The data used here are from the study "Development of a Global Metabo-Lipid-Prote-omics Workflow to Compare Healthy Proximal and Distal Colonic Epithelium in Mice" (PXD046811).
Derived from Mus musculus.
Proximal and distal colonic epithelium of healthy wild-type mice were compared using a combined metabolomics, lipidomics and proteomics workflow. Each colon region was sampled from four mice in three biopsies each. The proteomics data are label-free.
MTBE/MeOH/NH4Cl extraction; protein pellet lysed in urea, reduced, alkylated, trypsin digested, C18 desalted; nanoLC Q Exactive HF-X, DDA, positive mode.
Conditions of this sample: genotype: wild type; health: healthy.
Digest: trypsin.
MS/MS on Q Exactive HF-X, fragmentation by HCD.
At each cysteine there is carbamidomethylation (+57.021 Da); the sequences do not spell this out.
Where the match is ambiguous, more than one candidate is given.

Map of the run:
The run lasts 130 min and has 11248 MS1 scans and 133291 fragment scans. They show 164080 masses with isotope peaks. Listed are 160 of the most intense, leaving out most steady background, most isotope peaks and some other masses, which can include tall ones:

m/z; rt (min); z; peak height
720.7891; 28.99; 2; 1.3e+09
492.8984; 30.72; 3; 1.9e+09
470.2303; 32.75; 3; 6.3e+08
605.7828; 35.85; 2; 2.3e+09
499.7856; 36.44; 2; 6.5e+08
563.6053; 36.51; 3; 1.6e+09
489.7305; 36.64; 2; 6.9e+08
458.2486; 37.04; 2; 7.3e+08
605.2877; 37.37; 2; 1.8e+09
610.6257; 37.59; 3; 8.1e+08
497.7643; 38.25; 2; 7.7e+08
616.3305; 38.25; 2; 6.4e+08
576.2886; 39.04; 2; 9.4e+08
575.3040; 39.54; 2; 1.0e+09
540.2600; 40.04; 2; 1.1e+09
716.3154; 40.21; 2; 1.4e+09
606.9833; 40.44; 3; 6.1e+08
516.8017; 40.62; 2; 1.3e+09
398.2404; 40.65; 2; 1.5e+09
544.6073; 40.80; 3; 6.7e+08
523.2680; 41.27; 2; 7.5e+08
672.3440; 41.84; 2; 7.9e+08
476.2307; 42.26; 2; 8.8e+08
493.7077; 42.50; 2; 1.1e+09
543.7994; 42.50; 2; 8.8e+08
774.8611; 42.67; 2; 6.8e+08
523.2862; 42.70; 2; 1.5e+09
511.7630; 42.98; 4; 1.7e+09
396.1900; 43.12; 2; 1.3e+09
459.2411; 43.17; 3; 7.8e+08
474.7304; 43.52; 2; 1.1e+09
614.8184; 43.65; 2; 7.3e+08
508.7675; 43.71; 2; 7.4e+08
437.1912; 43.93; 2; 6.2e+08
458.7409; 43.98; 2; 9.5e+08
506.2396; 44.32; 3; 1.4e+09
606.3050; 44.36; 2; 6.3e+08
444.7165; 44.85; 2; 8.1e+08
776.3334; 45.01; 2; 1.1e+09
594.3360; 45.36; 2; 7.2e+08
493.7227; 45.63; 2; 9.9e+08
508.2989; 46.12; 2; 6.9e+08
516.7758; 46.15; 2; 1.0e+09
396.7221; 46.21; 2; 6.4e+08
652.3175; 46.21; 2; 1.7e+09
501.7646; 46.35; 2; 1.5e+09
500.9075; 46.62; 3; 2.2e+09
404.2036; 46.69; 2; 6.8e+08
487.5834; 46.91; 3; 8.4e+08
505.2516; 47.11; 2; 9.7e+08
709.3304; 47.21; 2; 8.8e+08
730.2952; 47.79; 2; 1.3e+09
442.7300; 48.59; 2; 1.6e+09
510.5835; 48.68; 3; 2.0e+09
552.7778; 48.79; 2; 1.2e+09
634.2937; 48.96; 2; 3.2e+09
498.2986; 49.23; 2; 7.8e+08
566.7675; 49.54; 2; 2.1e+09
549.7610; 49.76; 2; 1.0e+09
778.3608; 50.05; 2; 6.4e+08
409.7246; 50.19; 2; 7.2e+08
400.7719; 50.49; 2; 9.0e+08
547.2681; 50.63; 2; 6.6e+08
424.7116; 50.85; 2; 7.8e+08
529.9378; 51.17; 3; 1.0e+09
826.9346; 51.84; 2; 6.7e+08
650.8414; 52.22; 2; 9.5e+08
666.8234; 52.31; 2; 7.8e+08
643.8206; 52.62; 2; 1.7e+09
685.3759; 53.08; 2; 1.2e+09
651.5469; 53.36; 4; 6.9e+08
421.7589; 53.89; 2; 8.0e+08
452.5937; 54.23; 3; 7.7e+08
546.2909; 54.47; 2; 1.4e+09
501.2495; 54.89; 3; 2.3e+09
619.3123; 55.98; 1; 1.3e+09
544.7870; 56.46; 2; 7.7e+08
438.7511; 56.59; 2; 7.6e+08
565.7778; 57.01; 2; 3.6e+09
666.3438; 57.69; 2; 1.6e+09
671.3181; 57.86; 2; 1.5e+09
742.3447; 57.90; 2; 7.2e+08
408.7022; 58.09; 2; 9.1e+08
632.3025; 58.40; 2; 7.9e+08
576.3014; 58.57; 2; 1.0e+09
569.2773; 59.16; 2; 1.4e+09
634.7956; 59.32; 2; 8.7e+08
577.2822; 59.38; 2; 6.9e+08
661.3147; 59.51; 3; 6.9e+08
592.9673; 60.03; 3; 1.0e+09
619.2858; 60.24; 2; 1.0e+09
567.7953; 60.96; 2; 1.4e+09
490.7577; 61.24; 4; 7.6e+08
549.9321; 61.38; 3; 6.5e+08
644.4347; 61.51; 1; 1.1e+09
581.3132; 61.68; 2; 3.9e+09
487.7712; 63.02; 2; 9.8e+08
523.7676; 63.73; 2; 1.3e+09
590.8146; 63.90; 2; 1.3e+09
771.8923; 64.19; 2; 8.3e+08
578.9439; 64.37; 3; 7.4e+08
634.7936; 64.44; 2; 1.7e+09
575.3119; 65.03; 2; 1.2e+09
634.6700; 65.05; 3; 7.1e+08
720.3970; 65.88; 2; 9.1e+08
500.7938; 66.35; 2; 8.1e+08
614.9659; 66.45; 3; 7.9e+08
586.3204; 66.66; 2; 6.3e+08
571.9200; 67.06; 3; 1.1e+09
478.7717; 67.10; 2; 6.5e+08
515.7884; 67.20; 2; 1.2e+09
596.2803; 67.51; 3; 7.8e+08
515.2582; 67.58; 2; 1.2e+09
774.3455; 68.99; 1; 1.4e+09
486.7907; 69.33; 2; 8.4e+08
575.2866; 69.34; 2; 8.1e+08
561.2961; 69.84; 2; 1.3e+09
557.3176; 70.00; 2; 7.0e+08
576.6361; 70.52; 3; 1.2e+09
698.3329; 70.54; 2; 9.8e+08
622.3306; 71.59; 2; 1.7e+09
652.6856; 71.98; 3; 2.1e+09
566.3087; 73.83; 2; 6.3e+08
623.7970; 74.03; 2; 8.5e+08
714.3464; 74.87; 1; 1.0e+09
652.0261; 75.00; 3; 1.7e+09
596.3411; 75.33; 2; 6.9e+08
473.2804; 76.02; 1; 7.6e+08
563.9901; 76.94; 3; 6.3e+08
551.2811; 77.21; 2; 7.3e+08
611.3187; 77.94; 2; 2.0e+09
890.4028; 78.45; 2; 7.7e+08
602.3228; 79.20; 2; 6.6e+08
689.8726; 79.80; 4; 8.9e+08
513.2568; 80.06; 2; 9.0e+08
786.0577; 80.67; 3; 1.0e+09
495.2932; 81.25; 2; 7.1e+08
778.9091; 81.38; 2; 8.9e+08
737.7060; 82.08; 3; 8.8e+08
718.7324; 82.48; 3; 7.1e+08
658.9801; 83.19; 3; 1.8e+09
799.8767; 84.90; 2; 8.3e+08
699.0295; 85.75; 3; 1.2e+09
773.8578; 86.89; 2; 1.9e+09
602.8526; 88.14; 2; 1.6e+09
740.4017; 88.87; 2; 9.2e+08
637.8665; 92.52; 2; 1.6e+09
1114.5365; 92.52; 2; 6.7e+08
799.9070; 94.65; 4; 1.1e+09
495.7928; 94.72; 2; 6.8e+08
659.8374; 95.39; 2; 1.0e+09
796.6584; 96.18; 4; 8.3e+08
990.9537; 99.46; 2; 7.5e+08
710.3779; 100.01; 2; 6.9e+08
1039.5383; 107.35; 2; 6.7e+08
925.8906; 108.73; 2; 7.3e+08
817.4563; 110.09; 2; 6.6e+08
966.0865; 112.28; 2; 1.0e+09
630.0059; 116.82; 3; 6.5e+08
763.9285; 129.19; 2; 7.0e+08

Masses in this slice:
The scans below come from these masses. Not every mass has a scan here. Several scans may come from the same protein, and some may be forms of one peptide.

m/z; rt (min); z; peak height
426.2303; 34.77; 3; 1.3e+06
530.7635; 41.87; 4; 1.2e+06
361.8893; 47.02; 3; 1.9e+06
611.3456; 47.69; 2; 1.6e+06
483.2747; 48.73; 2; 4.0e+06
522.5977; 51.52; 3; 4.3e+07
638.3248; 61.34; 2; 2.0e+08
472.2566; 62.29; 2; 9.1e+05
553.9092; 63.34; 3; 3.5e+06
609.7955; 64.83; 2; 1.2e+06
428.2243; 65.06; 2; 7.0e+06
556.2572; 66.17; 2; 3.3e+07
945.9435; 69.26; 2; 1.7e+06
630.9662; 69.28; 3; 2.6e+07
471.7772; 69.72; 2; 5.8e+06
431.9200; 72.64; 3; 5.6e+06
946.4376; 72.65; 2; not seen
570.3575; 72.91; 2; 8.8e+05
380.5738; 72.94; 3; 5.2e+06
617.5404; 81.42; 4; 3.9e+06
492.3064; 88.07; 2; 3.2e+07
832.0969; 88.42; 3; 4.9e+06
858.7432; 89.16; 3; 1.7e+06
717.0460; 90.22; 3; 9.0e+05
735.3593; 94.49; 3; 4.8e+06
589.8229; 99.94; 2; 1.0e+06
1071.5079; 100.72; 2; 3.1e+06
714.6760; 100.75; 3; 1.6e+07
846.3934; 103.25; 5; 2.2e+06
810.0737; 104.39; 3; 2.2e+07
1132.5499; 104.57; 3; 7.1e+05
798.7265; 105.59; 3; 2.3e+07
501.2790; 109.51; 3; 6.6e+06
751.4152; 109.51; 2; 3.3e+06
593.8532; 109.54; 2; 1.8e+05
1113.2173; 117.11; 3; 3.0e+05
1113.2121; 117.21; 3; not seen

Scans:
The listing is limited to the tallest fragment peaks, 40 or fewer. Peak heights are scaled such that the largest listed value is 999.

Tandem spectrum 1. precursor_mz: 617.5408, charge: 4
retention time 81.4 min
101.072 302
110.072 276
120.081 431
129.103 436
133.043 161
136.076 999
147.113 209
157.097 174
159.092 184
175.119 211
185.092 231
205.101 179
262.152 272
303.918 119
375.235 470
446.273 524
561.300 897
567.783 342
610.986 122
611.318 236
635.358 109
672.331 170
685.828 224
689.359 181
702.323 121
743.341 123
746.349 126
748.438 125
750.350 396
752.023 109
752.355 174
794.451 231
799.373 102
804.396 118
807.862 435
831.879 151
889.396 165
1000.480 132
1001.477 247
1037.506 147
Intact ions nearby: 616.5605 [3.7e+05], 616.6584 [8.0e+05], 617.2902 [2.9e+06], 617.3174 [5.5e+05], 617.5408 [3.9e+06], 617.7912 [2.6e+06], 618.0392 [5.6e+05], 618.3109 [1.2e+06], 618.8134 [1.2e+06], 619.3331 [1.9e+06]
Labelled peaks: nothing assigned
Match: none found

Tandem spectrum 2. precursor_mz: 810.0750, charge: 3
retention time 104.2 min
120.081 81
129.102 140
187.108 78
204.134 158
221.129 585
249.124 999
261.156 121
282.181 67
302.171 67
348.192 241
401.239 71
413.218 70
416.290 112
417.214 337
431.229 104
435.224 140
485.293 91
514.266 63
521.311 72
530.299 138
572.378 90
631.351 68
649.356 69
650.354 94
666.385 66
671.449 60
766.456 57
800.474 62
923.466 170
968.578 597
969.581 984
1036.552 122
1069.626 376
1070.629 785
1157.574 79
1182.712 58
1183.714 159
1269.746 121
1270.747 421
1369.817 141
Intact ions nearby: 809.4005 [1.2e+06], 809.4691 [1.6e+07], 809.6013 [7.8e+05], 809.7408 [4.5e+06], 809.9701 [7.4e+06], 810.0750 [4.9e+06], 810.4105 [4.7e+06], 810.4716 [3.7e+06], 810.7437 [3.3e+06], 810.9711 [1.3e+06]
Labelled peaks: nothing assigned
Match: unassigned

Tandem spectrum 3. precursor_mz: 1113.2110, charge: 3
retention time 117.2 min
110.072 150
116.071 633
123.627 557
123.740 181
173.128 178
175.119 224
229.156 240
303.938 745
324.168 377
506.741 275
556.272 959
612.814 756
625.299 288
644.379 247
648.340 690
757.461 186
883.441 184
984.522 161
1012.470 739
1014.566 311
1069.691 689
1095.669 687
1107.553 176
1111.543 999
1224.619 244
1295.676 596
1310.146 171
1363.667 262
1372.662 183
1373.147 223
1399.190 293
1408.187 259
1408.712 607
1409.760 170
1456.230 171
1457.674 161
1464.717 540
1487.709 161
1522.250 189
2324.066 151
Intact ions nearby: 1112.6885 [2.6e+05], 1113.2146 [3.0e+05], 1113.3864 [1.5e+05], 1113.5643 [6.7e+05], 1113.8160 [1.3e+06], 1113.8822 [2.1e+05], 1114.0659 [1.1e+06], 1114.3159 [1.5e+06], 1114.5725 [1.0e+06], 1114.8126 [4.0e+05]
Labelled peaks:
110.07  H immonium
173.13  a2
175.12  y1
644.38  y5
757.46  y6
1014.57  y8
1107.55  parent-NH3+++
1310.15  y22++
2324.07  b20
Match: SIIFEEHMDKINSCFSANTVEQIIENLR
P(correct): 0.60
Close rivals: other, 0.40
From: 3-hydroxyisobutyryl-CoA hydrolase, mitochondrial (Hibch, Q8QZS1), if the peptide is right

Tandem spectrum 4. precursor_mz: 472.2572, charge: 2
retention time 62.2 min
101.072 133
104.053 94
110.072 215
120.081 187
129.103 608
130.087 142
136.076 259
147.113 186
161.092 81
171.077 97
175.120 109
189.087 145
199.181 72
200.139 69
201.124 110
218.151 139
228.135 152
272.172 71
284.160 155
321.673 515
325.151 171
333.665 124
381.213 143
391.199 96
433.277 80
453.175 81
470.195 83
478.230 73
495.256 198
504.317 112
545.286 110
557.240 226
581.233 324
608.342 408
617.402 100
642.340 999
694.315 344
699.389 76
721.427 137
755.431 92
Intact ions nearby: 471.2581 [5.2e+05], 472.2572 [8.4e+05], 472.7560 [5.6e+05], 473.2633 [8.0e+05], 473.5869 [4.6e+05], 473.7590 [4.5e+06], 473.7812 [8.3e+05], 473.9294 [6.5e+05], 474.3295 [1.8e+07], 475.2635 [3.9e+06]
Labelled peaks:
161.09  a2
171.08  b2-H2O
175.12  y1
189.09  b2
272.17  y2
284.16  b3-H2O
321.67  y5++
381.21  b4-H2O
545.29  y4
642.34  y5
755.43  y6
Match: TSLPCIPR
P(correct): 0.99
From: cGMP-inhibited 3',5'-cyclic phosphodiesterase 3A (Pde3a, Q9Z0X4)
Probable second peptide in the scan: AEHDQLLLNYAK, 3+, precursor 472.25. Ions: y1 147.11, y2 218.15, b4 453.18, y4 495.26, b5 581.23, y5 608.34, b6 694.32, y6 721.43

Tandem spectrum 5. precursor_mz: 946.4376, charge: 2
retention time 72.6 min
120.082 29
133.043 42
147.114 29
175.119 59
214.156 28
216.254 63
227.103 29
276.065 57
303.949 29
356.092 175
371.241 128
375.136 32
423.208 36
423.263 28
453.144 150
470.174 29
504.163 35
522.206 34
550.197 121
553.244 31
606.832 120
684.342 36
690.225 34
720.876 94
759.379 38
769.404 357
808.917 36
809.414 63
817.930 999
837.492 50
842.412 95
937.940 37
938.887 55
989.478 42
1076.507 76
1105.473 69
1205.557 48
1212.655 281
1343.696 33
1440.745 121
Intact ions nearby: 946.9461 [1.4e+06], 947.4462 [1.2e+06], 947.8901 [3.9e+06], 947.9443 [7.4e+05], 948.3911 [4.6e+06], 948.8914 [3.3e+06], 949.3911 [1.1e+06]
Labelled peaks:
120.08  F immonium
133.04  a1
147.11  y1
276.07  b2
375.14  b3
423.26  y3
759.38  y13++
808.92  y14++
809.41  y14++ M+1
837.49  y7
Match: CDVN(deam)GQNEHPVFAYLK
P(correct): 0.45
Close rivals: CDVNGQN(deam)EHPVFAYLK, 0.15; other, 0.40
From: Glutathione peroxidase 2 (Gpx2, Q9JHC0), if the peptide is right

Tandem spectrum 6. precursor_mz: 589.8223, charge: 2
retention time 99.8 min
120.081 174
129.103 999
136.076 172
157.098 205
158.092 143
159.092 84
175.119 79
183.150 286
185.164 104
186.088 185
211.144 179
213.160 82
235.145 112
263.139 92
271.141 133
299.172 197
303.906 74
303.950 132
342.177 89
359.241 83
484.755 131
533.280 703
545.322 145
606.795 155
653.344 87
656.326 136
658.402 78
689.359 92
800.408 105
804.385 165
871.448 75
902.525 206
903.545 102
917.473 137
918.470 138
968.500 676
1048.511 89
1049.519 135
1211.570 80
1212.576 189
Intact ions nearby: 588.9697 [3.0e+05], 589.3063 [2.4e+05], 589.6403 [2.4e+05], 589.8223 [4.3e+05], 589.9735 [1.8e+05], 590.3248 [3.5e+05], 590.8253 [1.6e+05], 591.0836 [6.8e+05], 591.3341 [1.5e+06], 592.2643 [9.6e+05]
Labelled peaks:
120.08  F immonium
158.09  y1-NH3
175.12  y1
183.15  a2
211.14  b2
484.76  y8++
533.28  y9++
653.34  y5
800.41  y6
871.45  y7
968.50  y8
Match: LPPAFFSPFR
P(correct): 0.99
From: Calpain-13 (Capn13, Q3UW68)
Probable second peptide in the scan: GVNAIVYMIDAADREK, 3+, precursor 588.97. Ions: b2 157.10, b3 271.14, b4 342.18, y6 689.36, y7 804.39, y8 917.47, y9 1048.51, y10 1211.57

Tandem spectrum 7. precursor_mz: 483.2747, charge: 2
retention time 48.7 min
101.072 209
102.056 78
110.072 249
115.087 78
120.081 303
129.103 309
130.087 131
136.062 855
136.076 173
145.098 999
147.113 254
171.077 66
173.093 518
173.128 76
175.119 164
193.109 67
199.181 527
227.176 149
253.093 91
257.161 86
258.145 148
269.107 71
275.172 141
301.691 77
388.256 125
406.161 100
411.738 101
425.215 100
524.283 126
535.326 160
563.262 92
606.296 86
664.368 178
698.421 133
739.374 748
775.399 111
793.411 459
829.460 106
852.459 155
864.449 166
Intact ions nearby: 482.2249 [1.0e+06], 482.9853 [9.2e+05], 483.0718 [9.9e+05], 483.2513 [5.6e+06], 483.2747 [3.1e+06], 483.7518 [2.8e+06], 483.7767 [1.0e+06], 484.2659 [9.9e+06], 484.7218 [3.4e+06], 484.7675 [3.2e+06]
Labelled peaks:
101.07  Q immonium
136.08  Y immonium
175.12  y1
199.18  a2
227.18  b2
425.22  y3
524.28  y4
739.37  y6
852.46  y7
Match: ILSQVSYR
P(correct): 0.99
From: cGMP-inhibited 3',5'-cyclic phosphodiesterase 3A (Pde3a, Q9Z0X4)

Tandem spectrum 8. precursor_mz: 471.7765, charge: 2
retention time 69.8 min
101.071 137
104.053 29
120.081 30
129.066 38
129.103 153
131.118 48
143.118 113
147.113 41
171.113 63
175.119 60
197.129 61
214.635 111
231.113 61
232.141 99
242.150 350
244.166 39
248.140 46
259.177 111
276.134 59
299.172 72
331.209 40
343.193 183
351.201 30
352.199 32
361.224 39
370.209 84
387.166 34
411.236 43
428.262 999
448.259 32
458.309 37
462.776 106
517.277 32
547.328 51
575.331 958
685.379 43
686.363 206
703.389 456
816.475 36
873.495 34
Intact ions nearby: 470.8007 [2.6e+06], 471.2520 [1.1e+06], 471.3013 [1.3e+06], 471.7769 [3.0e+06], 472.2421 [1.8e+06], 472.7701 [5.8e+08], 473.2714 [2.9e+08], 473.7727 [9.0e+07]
Labelled peaks:
101.07  a1
104.05  M immonium
129.10  y1-H2O
147.11  y1
448.26  y4
462.78  parent-H2O++
547.33  y5
Match: QPGIVGLMK
P(correct): 0.60
Close rivals: other, 0.40
From: Thymocyte nuclear protein 1 (Thyn1, Q91YJ3), if the peptide is right

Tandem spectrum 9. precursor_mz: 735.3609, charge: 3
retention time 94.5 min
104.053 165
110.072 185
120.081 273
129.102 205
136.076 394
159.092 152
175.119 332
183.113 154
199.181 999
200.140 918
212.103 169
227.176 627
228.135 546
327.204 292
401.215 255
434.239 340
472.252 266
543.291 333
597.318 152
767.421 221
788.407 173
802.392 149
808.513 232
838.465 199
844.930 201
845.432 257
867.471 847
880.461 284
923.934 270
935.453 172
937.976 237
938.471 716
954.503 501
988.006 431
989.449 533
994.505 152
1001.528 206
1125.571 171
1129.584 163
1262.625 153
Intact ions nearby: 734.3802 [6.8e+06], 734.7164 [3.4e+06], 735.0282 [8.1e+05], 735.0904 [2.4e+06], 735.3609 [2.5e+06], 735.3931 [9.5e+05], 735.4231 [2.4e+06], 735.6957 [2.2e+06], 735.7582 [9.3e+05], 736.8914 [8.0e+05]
Labelled peaks:
104.05  M immonium
110.07  H immonium
120.08  F immonium
136.08  Y immonium
175.12  y1
199.18  a2
227.18  b2
597.32  y4
767.42  y6
802.39  y13++
838.47  y7
923.93  y15++
989.45  y16++
1001.53  y8
1129.58  y9
Match: ILMDQSYSHQYAGIFQFR
P(correct): 0.99
From: Calpain-13 (Capn13, Q3UW68)

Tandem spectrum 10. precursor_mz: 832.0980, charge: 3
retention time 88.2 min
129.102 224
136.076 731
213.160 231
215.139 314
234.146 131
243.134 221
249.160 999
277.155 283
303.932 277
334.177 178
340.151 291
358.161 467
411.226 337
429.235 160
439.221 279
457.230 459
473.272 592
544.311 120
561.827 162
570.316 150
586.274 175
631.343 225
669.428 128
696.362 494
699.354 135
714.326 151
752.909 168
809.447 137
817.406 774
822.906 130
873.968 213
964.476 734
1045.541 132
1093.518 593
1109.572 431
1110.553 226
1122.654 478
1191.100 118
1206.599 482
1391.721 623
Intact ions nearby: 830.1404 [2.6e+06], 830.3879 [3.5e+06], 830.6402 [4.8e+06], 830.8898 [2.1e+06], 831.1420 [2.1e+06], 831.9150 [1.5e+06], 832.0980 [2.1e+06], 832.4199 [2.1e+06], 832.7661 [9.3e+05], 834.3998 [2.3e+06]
Labelled peaks:
129.10  y1-H2O
136.08  Y immonium
249.16  a2
277.16  b2
334.18  b3
340.15  internal DIE-H2O
358.16  internal DIE
411.23  y3
696.36  y12++
752.91  y13++
809.45  y14++
873.97  y15++
1045.54  y18++
1109.57  y20++
1191.10  y21++
1391.72  y12
Match: IYGADDIELLPEAQNKAEIYTK
P(correct): 0.90
From: C-1-tetrahydrofolate synthase, cytoplasmic (Mthfd1, Q922D8)

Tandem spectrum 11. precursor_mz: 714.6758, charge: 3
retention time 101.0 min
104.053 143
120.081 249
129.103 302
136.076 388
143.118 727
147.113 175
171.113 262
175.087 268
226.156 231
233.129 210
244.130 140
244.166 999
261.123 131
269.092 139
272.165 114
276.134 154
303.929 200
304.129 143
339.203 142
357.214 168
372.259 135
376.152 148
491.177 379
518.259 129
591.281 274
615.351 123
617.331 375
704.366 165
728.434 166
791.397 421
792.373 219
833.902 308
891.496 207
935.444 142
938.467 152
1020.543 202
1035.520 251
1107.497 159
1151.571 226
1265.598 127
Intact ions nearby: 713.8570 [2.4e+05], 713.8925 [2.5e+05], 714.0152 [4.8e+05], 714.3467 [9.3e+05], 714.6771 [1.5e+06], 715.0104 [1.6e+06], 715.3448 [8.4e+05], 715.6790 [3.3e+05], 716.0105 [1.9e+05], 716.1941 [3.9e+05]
Labelled peaks:
104.05  M immonium
120.08  F immonium
129.10  y1-H2O
136.08  Y immonium
147.11  y1
226.16  y2-H2O
233.13  internal PY-CO
244.13  b2
244.17  y2
261.12  internal PY
339.20  b3-H2O
357.21  b3
376.15  internal PYD
491.18  internal PYDD
518.26  y9++
591.28  y5
617.33  b5
704.37  y6
791.40  y7
938.47  y8
1035.52  y9
1107.50  b9
Match: DKLPYPYDDPFSLMTDPK
P(correct): 0.99
From: Glutathione peroxidase 2 (Gpx2, Q9JHC0)
Probable second peptide in the scan: GITWGEDTLM(ox)EYLENPKK, 3+, precursor 714.01. Ions: b2 171.11, y3 372.26, y5 615.35, y6 728.43, y7 891.50, y8 1020.54

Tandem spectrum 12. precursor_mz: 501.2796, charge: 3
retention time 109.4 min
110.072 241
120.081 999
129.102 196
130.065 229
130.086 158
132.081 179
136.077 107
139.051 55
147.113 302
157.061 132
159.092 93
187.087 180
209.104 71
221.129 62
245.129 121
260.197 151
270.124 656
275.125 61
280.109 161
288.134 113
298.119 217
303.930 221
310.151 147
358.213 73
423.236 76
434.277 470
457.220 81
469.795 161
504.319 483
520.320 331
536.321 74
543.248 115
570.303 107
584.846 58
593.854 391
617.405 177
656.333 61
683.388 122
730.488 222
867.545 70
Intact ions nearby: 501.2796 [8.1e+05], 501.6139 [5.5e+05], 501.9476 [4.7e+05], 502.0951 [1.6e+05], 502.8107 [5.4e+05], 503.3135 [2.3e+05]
Labelled peaks:
110.07  H immonium
120.08  F immonium
129.10  y1-H2O
130.09  y1-NH3
147.11  y1
159.09  W immonium
209.10  internal AH
245.13  internal PF
260.20  y2
288.13  a2
298.12  b2-H2O
310.15  internal TAH
358.21  internal IPF
423.24  internal TAHI
434.28  y7++
457.22  internal FTAH
469.80  y8++
504.32  y4
520.32  y9++
584.85  y10-H2O++
593.85  y10++
617.41  y5
730.49  y6
867.55  y7
Match: EWFTAHIIPFLK
P(correct): 0.99
From: Palmitoyl-protein thioesterase 1 (Ppt1, O88531)

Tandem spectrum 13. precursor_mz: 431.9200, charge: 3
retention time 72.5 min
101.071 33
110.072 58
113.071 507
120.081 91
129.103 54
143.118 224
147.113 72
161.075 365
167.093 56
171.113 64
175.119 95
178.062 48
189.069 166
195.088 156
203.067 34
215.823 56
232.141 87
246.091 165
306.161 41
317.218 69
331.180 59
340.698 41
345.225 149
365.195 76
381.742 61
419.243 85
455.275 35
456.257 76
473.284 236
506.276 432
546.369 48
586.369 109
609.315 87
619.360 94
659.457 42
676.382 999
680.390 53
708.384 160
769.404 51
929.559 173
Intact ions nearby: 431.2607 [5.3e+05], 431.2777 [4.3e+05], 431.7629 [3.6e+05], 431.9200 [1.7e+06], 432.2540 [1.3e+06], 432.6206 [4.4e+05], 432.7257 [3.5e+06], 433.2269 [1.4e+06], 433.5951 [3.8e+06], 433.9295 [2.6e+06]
Labelled peaks:
101.07  Q immonium
110.07  H immonium
120.08  F immonium
143.12  a2
171.11  b2
175.12  y1
232.14  y2
345.23  y3
365.20  b4
455.28  y4-H2O
456.26  y4-NH3
473.28  y4
586.37  y5
609.32  b6
680.39  a7
708.38  b7
929.56  y8
Match: AVGHPFVIQLGR
P(correct): 0.99
From: Exportin-1 (Xpo1, Q6P5F9)
Probable second peptide in the scan: GMGLSLMR, 2+, precursor 432.73. Ions: b2 189.07, b3 246.09, y2 306.16, y3 419.24, y4 506.28, y5 619.36, y6 676.38

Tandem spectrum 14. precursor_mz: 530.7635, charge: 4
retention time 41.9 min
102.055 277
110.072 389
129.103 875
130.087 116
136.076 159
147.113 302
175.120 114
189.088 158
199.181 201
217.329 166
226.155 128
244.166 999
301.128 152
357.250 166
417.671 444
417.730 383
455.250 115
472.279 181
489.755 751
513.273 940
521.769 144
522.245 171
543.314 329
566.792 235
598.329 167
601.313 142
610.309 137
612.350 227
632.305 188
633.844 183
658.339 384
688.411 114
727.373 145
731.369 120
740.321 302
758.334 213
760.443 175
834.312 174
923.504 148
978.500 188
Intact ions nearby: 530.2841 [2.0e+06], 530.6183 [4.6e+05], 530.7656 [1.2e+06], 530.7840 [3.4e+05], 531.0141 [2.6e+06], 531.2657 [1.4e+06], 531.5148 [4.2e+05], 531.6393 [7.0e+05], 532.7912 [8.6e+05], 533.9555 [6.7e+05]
Labelled peaks:
102.06  E immonium
110.07  H immonium
129.10  y1-H2O
130.09  y1-NH3
147.11  y1
226.16  y2-H2O
244.17  y2
357.25  y3
455.25  y4-NH3
472.28  y4
489.76  b8++
543.31  y5
566.79  b10++
610.31  b11++
658.34  y6
978.50  b8
Match: IKQHLENDPGSNEDADIPK
P(correct): 0.99
From: Thioredoxin-like protein 1 (Txnl1, Q8CDN6)

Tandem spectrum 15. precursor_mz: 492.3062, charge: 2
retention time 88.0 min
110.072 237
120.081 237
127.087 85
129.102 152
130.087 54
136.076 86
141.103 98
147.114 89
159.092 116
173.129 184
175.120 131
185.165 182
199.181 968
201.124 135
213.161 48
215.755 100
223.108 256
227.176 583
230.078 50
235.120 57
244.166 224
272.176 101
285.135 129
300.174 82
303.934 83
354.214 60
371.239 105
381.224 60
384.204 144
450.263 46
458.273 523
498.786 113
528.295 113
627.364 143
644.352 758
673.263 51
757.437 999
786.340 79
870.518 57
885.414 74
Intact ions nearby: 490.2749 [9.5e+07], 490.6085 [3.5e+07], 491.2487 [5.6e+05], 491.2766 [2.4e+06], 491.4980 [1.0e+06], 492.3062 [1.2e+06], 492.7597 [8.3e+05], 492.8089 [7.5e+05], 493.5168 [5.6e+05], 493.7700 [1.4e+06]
Labelled peaks:
159.09  W immonium
175.12  y1
199.18  a2
227.18  b2
272.18  internal IW-CO
300.17  internal IW
354.21  y3-NH3
371.24  y3
458.27  y4
644.35  y5
757.44  y6
870.52  y7
Match: LIIWSPVR
P(correct): 0.99
From: Glutathione peroxidase 2 (Gpx2, Q9JHC0)
Probable second peptide in the scan: VLEGHSDFINDLVFHPK, 4+, precursor 492.51. Ions: y1 147.11, b2 213.16, y2 244.17, y3 381.22, y4 528.30, y5 627.36, b8 885.41

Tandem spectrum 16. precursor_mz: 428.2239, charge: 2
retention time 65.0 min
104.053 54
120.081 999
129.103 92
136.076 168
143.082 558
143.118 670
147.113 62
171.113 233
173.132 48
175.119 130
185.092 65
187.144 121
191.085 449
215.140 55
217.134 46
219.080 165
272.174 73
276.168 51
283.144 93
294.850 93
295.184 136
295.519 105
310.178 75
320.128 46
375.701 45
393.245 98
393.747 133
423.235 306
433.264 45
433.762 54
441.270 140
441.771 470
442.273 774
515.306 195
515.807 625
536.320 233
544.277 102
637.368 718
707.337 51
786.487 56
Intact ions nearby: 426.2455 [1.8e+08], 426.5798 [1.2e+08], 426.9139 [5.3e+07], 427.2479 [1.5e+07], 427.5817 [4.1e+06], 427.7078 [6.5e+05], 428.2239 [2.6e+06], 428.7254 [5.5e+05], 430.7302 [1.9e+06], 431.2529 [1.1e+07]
Labelled peaks:
104.05  M immonium
120.08  F immonium
175.12  y1
191.09  a2
219.08  b2
276.17  y2
320.13  b3
375.70  y6-H2O++
423.24  y3
536.32  y4
637.37  y5
Match: SMTLFTR
P(correct): 0.99
From: Thymocyte nuclear protein 1 (Thyn1, Q91YJ3)

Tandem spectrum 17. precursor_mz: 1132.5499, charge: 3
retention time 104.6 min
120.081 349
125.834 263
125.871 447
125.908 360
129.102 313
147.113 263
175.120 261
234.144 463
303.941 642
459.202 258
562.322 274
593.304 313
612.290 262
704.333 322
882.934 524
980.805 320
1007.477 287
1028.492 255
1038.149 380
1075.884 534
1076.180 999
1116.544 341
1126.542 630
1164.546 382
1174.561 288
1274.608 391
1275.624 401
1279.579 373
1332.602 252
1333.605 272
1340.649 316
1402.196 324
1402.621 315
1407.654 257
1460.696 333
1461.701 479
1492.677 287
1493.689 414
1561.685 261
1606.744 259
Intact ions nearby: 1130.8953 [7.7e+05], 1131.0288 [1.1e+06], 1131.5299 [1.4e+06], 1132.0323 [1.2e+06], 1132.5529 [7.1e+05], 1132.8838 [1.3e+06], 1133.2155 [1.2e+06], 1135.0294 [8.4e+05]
Labelled peaks:
120.08  F immonium
129.10  y1-H2O
147.11  y1
234.14  y2
562.32  y5
593.30  b6
612.29  b12-H2O++
704.33  y13++
882.93  y16++
1007.48  b10
1028.49  y19++
1038.15  y29+++
1116.54  b21++
1126.54  parent-H2O+++
1164.55  y11
1279.58  y12
1340.65  b13
1402.20  y26++
1407.65  y13
1461.70  y27-H2O++
Match: AVIGDHGDEIFSVFGSPFLKDGASEEETNLSK
P(correct): 0.90
From: Carboxylesterase 1D (Ces1d, Q8VCT4)

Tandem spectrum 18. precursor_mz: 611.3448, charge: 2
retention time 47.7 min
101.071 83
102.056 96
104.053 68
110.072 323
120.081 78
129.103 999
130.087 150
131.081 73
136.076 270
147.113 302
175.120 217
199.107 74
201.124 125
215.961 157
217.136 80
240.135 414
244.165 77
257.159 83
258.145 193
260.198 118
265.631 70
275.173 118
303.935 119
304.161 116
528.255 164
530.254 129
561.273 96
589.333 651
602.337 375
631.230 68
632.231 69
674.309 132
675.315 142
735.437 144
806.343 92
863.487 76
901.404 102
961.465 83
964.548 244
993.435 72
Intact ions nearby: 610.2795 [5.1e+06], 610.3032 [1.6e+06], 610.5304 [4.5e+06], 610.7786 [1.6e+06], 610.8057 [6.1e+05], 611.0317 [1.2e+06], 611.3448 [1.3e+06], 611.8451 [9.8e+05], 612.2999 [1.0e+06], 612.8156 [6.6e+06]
Labelled peaks:
101.07  Q immonium
102.06  a1
120.08  F immonium
129.10  y1-H2O
130.09  y1-NH3
147.11  y1
240.14  b2-H2O
257.16  y2-H2O
258.15  b2
275.17  y2
602.34  parent-H2O++
735.44  y6
863.49  y7
964.55  y8
Match: EKTQSFLIQK
P(correct): 0.99
From: B-cell lymphoma/leukemia 10 (Bcl10, Q9Z0H7)

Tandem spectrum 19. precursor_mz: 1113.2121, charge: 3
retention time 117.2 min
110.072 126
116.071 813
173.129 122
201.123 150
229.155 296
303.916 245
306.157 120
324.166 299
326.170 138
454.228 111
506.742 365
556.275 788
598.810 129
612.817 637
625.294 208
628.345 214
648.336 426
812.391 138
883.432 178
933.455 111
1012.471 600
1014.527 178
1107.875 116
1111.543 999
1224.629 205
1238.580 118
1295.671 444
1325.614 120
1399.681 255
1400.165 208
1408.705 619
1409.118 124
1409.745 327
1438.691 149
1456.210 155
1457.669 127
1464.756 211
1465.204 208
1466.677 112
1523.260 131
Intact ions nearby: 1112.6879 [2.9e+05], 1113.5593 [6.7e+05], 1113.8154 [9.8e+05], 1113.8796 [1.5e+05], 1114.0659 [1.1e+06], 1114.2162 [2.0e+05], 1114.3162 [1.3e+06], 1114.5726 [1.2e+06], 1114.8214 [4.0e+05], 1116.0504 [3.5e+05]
Labelled peaks:
110.07  H immonium
173.13  a2
201.12  b2
Match: SIIFEEHMDKINSCFSANTVEQIIENLR
P(correct): 0.40
Close rivals: other, 0.60
From: 3-hydroxyisobutyryl-CoA hydrolase, mitochondrial (Hibch, Q8QZS1), if the peptide is right

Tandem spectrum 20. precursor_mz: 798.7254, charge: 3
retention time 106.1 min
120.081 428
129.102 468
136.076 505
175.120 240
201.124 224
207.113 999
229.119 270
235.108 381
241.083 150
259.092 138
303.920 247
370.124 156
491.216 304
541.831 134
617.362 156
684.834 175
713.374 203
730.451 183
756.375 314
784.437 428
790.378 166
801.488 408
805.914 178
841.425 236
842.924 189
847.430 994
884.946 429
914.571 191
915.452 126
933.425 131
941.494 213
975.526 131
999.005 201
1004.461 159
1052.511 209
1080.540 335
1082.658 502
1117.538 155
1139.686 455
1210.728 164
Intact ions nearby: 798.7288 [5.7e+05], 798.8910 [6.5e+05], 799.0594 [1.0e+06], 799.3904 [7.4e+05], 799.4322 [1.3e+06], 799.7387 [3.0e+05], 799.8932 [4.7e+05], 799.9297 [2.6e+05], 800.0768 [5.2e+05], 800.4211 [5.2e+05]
Labelled peaks:
120.08  F immonium
136.08  Y immonium
175.12  y1
207.11  a2
235.11  b2
756.38  y13++
805.91  y14++
841.43  y15++
884.95  y16++
941.49  y17++
999.01  y18++
1080.54  y19++
Match: SFYDLSAVGLDGEKIDFNTFR
P(correct): 0.90
From: a variant or close relative of Glutathione peroxidase 2 (Gpx2, Q9JHC0)

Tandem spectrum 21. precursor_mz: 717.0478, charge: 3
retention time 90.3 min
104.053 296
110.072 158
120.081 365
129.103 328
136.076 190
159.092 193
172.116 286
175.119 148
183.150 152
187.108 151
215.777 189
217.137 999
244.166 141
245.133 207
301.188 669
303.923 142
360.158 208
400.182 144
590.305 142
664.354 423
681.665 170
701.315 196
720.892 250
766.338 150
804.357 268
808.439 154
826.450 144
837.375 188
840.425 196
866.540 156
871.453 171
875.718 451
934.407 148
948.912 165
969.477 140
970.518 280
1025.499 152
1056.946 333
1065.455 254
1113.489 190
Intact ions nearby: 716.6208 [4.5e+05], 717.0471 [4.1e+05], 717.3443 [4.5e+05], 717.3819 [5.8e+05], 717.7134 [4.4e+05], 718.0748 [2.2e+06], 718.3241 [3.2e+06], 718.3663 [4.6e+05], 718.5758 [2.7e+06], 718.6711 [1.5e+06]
Labelled peaks:
104.05  M immonium
129.10  y1-H2O
136.08  Y immonium
187.11  y2-NH3
301.19  y3
590.31  y11++
808.44  y15-H2O++
871.45  b8
969.48  y9
970.52  b9
Match: SNEGKELLVPLTSSMYVPGK
P(correct): 0.60
Close rivals: other, 0.40
From: Prefoldin subunit 5 (Pfdn5, Q9WU28), if the peptide is right

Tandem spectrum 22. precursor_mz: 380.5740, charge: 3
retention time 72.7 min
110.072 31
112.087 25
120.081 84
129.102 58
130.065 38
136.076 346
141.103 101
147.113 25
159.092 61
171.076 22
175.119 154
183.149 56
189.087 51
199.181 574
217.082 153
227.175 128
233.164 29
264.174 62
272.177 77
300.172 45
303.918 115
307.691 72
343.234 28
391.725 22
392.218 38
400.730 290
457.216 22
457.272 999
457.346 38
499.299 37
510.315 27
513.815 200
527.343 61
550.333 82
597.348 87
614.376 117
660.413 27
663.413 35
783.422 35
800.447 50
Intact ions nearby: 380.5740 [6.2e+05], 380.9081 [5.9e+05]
Compared with scan 15, the neutral mass is about 156.10 Da heavier. Recurring here: scan 15's b2 and y1. Shifted by that mass: scan 15's y3 to 527.34 (y4 here), y4 to 614.38 (y5 here), y5 to 800.45 (y6 here).
Labelled peaks:
112.09  R-NH3 immonium
159.09  W immonium
175.12  y1
199.18  a2
227.18  b2
264.17  y4++
272.18  internal IW-CO
300.17  internal IW
307.69  y5++
391.73  y6-H2O++
392.22  y6-NH3++
400.73  y6++
457.27  y7++
510.32  y4-NH3
513.82  y8++
527.34  y4
597.35  y5-NH3
614.38  y5
783.42  y6-NH3
800.45  y6
Match: LIIWSPVRR
P(correct): 0.99
From: Glutathione peroxidase 2 (Gpx2, Q9JHC0)

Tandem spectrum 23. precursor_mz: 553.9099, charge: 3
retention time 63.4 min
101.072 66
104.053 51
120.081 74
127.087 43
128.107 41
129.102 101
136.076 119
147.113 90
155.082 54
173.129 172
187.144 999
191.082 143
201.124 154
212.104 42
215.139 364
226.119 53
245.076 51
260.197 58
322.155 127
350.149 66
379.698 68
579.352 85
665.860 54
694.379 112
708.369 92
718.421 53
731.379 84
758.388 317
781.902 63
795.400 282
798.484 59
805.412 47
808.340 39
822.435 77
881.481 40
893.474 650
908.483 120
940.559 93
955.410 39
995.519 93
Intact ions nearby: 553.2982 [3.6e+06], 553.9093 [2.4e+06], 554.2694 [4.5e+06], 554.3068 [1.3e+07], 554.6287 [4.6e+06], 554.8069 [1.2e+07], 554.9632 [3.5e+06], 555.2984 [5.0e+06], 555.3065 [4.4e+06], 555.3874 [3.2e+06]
Labelled peaks:
120.08  F immonium
129.10  y1-H2O
136.08  Y immonium
147.11  y1
215.14  a2
808.34  y6
955.41  y7
Match: LEDEAFFYHSNCK
P(correct): 0.90
From: Thymocyte nuclear protein 1 (Thyn1, Q91YJ3)
Probable second peptide in the scan: LSISGNYNLK, 2+, precursor 554.81. Ions: b2 201.12, y2 260.20, y6 708.37, y7 795.40, y8 908.48, y9 995.52

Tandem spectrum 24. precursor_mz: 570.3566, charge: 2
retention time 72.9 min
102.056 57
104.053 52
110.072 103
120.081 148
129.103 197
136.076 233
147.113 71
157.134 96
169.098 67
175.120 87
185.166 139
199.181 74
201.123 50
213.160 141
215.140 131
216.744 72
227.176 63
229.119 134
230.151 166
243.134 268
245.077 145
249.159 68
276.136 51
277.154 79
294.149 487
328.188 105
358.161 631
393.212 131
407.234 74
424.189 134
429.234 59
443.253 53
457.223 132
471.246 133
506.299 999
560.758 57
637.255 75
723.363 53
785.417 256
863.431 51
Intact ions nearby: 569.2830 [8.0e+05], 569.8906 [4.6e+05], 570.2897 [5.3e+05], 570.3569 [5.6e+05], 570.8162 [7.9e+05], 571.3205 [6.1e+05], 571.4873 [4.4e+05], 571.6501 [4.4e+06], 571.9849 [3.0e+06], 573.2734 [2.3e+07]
Labelled peaks:
175.12  y1
199.18  a2
227.18  b2
Match: LIIWSPVRR
P(correct): 0.90
From: Glutathione peroxidase 2 (Gpx2, Q9JHC0)

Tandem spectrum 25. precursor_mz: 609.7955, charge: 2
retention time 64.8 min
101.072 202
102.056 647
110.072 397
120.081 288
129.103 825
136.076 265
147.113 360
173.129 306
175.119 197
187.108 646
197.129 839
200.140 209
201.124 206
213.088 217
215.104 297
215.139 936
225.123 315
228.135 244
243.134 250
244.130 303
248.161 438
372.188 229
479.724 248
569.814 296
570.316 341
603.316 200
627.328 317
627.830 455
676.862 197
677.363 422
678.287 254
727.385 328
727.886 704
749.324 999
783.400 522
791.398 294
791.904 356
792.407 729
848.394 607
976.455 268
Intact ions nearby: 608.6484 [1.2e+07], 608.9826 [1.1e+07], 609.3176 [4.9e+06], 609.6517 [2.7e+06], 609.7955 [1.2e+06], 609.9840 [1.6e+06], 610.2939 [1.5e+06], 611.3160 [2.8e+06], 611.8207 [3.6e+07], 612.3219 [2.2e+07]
Labelled peaks:
102.06  E immonium
110.07  H immonium
129.10  y1-H2O
136.08  Y immonium
147.11  y1
187.11  a2
215.10  b2
749.32  b6
Match: DVELYEHWK
P(correct): 0.90
From: ATP-binding cassette sub-family C member 9 (Abcc9, P70170)

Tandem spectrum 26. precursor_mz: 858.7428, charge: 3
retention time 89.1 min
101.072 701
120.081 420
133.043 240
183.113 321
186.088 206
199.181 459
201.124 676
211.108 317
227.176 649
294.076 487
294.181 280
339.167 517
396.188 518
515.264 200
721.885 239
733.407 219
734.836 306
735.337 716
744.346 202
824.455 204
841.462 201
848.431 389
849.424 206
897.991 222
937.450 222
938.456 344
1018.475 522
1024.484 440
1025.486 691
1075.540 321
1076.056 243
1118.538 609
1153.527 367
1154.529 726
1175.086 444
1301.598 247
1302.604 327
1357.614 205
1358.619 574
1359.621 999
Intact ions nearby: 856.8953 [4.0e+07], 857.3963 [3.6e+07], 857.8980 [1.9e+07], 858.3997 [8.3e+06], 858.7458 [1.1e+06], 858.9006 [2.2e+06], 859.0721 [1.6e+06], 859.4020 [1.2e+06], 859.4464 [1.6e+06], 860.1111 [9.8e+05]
Labelled peaks:
101.07  Q immonium
133.04  C(cam) immonium
294.08  y2
824.46  b7
841.46  b15++
897.99  b16++
1075.54  b19++
Match: HKLQMSVPGILNPHEIPEEMCD
P(correct): 0.60
Close rivals: other, 0.40
From: Exportin-1 (Xpo1, Q6P5F9), if the peptide is right

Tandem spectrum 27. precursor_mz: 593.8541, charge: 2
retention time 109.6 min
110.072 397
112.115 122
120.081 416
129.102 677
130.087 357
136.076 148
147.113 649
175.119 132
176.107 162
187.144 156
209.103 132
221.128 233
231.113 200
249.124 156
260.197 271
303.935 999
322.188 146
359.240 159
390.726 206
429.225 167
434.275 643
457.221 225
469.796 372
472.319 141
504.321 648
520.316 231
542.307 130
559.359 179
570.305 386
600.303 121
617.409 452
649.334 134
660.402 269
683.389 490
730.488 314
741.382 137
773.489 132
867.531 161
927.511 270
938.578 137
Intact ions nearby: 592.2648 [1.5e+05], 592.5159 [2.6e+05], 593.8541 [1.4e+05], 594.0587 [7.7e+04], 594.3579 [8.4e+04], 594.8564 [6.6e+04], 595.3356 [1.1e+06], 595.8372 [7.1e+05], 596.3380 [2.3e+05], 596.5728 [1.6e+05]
Relative to scan 12, the neutral mass is about 315.12 Da lighter. The two peak together, so the shorter may have broken off the longer in the ion source. Recurring here: scan 12's y1, y2, y4, y5, y6, y7++, y8++ and y9++.
Labelled peaks:
110.07  H immonium
120.08  F immonium
129.10  y1-H2O
130.09  y1-NH3
147.11  y1
209.10  internal AH
221.13  a2
231.11  b2-H2O
249.12  b2
260.20  y2
322.19  internal AHI
390.73  b7++
429.23  a4
434.28  y7++
457.22  b4
469.80  y8++
504.32  y4
520.32  y9++
542.31  a5
570.31  b5
617.41  y5
683.39  b6
730.49  y6
927.51  b8
938.58  y8
Match: FTAHIIPFLK
P(correct): 0.99
From: Palmitoyl-protein thioesterase 1 (Ppt1, O88531)

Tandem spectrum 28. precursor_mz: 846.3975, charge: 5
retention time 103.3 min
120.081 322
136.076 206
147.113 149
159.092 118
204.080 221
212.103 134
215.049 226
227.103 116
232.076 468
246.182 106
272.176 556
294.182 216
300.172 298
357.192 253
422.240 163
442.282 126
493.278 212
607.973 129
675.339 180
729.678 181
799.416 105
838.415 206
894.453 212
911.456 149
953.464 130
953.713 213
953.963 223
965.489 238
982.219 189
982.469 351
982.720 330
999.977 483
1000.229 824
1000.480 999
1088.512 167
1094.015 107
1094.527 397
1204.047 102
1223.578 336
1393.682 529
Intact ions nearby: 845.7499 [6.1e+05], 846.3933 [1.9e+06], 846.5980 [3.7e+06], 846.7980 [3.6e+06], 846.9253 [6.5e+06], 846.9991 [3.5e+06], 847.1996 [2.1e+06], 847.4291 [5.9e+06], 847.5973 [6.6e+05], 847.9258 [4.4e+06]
Labelled peaks:
120.08  F immonium
136.08  Y immonium
147.11  y1
204.08  a2
232.08  b2
246.18  y2
607.97  y16+++
675.34  y12++
911.46  y16++
1204.05  b22++
Match: ACADGGANHLYDLTEGERESFLPEFVSGDFDSIRPEVK
P(correct): 0.60
Close rivals: other, 0.40
From: Thiamine pyrophosphokinase 1 (Tpk1, Q9R0M5), if the peptide is right
Probable second peptide in the scan: WLGLEEACQLAQFK, 2+, precursor 846.93. Ions: y2 294.18, b2 300.17, b3 357.19, y3 422.24, y4 493.28, y7 894.45, y8 965.49, y9 1094.53, y10 1223.58, y12 1393.68

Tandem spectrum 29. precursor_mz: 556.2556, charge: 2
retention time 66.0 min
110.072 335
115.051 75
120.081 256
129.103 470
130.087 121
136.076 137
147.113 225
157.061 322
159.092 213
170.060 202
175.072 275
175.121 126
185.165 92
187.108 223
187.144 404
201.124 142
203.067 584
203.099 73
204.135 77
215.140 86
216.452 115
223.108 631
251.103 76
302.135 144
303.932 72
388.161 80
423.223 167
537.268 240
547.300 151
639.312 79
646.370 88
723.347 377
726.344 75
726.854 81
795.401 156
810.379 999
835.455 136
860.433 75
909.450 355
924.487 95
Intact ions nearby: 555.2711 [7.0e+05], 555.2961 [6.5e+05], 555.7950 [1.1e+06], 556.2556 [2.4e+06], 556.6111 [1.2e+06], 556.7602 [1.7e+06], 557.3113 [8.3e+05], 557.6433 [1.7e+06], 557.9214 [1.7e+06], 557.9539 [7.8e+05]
Labelled peaks:
120.08  F immonium
129.10  y1-H2O
130.09  y1-NH3
147.11  y1
159.09  W immonium
175.07  a2
187.11  internal VS
203.07  b2
302.14  b3
388.16  internal SWN
423.22  y3
537.27  y4
723.35  y5
810.38  y6
909.45  y7
Match: SDVSWNFEK
P(correct): 0.99
From: Glutathione peroxidase 2 (Gpx2, Q9JHC0)

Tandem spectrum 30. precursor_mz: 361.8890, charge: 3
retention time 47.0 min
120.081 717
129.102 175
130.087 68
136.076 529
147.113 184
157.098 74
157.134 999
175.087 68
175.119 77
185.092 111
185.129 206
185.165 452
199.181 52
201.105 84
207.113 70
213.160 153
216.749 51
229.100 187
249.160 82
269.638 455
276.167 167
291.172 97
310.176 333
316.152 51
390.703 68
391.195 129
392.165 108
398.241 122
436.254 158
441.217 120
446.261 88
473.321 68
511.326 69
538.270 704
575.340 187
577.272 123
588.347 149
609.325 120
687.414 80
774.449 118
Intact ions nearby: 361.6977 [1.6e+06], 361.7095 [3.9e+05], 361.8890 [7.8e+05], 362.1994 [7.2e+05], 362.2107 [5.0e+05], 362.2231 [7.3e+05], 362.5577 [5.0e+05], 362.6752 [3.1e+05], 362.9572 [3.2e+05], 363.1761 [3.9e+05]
Labelled peaks:
129.10  y1-H2O
130.09  y1-NH3
147.11  y1
185.17  a2
213.16  b2
291.17  y8+++
436.25  y8++
473.32  y4
588.35  y5
687.41  y6
774.45  y7
Match: LVPSVN(deam)GIRK
P(correct): 0.99
From: C-1-tetrahydrofolate synthase, cytoplasmic (Mthfd1, Q922D8)

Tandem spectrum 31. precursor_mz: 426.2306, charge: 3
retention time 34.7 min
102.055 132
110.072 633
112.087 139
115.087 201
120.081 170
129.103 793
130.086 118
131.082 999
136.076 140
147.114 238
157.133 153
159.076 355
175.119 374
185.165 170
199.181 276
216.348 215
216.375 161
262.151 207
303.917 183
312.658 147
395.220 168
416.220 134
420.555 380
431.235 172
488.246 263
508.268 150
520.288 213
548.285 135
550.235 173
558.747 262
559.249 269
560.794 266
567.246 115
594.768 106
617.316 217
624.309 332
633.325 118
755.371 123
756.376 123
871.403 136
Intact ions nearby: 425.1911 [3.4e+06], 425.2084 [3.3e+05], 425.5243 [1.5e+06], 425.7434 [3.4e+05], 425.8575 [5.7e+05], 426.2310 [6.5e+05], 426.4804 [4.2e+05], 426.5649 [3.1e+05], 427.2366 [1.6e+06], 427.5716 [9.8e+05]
Labelled peaks:
102.06  E immonium
112.09  R-NH3 immonium
120.08  F immonium
175.12  y1
262.15  y2
395.22  b6++
420.56  parent-NH3+++
488.25  y4
508.27  b8++
560.79  y9++
633.33  b5
Match: RLESFRPESR
P(correct): 0.99
From: Paladin (Pald1, P70261)

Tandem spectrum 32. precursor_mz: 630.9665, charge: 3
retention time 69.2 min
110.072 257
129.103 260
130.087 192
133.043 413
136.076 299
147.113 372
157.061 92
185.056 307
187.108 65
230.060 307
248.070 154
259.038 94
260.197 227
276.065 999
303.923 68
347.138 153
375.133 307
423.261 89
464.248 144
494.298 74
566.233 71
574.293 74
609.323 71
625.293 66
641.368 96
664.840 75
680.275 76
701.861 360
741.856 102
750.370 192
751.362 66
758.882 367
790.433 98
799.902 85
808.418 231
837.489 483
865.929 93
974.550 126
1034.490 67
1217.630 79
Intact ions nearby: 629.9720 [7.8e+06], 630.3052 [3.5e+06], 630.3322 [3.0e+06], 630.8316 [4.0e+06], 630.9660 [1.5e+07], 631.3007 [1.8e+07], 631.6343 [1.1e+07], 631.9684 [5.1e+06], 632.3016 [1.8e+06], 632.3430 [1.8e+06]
Labelled peaks:
110.07  H immonium
129.10  y1-H2O
130.09  y1-NH3
133.04  a1
136.08  Y immonium
147.11  y1
248.07  a2
260.20  y2
276.07  b2
347.14  a3
375.13  b3
423.26  y3
494.30  y4
609.32  y10++
625.29  parent-NH3+++
641.37  y5
664.84  y11-NH3++
701.86  y12++
750.37  y13-NH3++
758.88  y13++
799.90  y14-NH3++
808.42  y14++
837.49  y7
865.93  y15++
974.55  y8
1217.63  y10
Match: CDVNGQNEHPVFAYLK
P(correct): 0.99
From: Glutathione peroxidase 2 (Gpx2, Q9JHC0)

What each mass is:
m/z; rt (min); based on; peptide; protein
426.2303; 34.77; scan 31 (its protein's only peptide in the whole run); RLESFRPESR; Pald1 (rests on one peptide)
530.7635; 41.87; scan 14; IKQHLENDPGSNEDADIPK; Txnl1
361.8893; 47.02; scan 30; LVPSVN(deam)GIRK; Mthfd1
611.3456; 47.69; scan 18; EKTQSFLIQK; Bcl10
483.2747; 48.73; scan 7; ILSQVSYR; Pde3a
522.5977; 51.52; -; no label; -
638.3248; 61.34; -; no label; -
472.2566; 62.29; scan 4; TSLPCIPR; Pde3a
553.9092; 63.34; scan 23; LEDEAFFYHSNCK; Thyn1
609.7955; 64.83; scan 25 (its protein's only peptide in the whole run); DVELYEHWK; Abcc9 (rests on one peptide)
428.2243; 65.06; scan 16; SMTLFTR; Thyn1
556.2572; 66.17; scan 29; SDVSWNFEK; Gpx2
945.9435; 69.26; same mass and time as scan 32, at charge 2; CDVNGQNEHPVFAYLK; Gpx2
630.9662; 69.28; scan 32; CDVNGQNEHPVFAYLK; Gpx2
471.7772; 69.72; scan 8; QPGIVGLMK (uncertain); Thyn1, if the peptide is right
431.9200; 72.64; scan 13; AVGHPFVIQLGR; Xpo1
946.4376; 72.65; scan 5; CDVN(deam)GQNEHPVFAYLK (only a guess); Gpx2, if the peptide is right
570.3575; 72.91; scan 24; LIIWSPVRR; Gpx2
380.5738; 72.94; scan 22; LIIWSPVRR; Gpx2
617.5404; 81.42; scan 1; no label; -
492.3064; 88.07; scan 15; LIIWSPVR; Gpx2
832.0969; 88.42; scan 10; IYGADDIELLPEAQNKAEIYTK; Mthfd1
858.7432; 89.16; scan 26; HKLQMSVPGILNPHEIPEEMCD (uncertain); Xpo1, if the peptide is right
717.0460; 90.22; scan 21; SNEGKELLVPLTSSMYVPGK (uncertain); Pfdn5, if the peptide is right
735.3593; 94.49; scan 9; ILMDQSYSHQYAGIFQFR; Capn13
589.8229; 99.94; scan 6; LPPAFFSPFR; Capn13
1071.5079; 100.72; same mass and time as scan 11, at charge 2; DKLPYPYDDPFSLMTDPK; Gpx2
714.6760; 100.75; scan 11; DKLPYPYDDPFSLMTDPK; Gpx2
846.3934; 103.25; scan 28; ACADGGANHLYDLTEGERESFLPEFVSGDFDSIRPEVK (uncertain); Tpk1, if the peptide is right
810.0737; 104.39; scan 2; no label; -
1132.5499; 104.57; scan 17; AVIGDHGDEIFSVFGSPFLKDGASEEETNLSK; Ces1d
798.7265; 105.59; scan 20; SFYDLSAVGLDGEKIDFNTFR; a variant or close relative of Gpx2
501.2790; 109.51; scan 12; EWFTAHIIPFLK; Ppt1
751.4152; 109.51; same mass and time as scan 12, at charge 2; EWFTAHIIPFLK; Ppt1
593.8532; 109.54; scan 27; FTAHIIPFLK; Ppt1
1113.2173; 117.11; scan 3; SIIFEEHMDKINSCFSANTVEQIIENLR (uncertain); Hibch, if the peptide is right
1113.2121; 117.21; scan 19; SIIFEEHMDKINSCFSANTVEQIIENLR (only a guess); Hibch, if the peptide is right

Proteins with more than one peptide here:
- Scans 4 and 7: 2 peptides of cGMP-inhibited 3',5'-cyclic phosphodiesterase 3A (Pde3a, Q9Z0X4). These scans cover residues 309-316 and 710-717 of its 1141 residues.
- Scans 6 and 9: 2 peptides of Calpain-13 (Capn13, Q3UW68). These scans cover residues 110-127 and 417-426 of its 665 residues.
- Scans 10 and 30: 2 peptides of C-1-tetrahydrofolate synthase, cytoplasmic (Mthfd1, Q922D8). These scans cover residues 479-488 and 833-854 of its 935 residues.
- Scans 11, 15, 20, 22, 24, 29 and 32: 6 peptides of Glutathione peroxidase 2 (Gpx2, Q9JHC0) or of its close relatives. Scan 5 may belong here too.
- Scans 12 and 27: 2 peptides of Palmitoyl-protein thioesterase 1 (Ppt1, O88531). These scans cover residues 295-306 of its 306 residues.
- Scans 16 and 23: 2 peptides of Thymocyte nuclear protein 1 (Thyn1, Q91YJ3). These scans cover residues 108-120 and 195-201 of its 226 residues. Scan 8 may belong here too.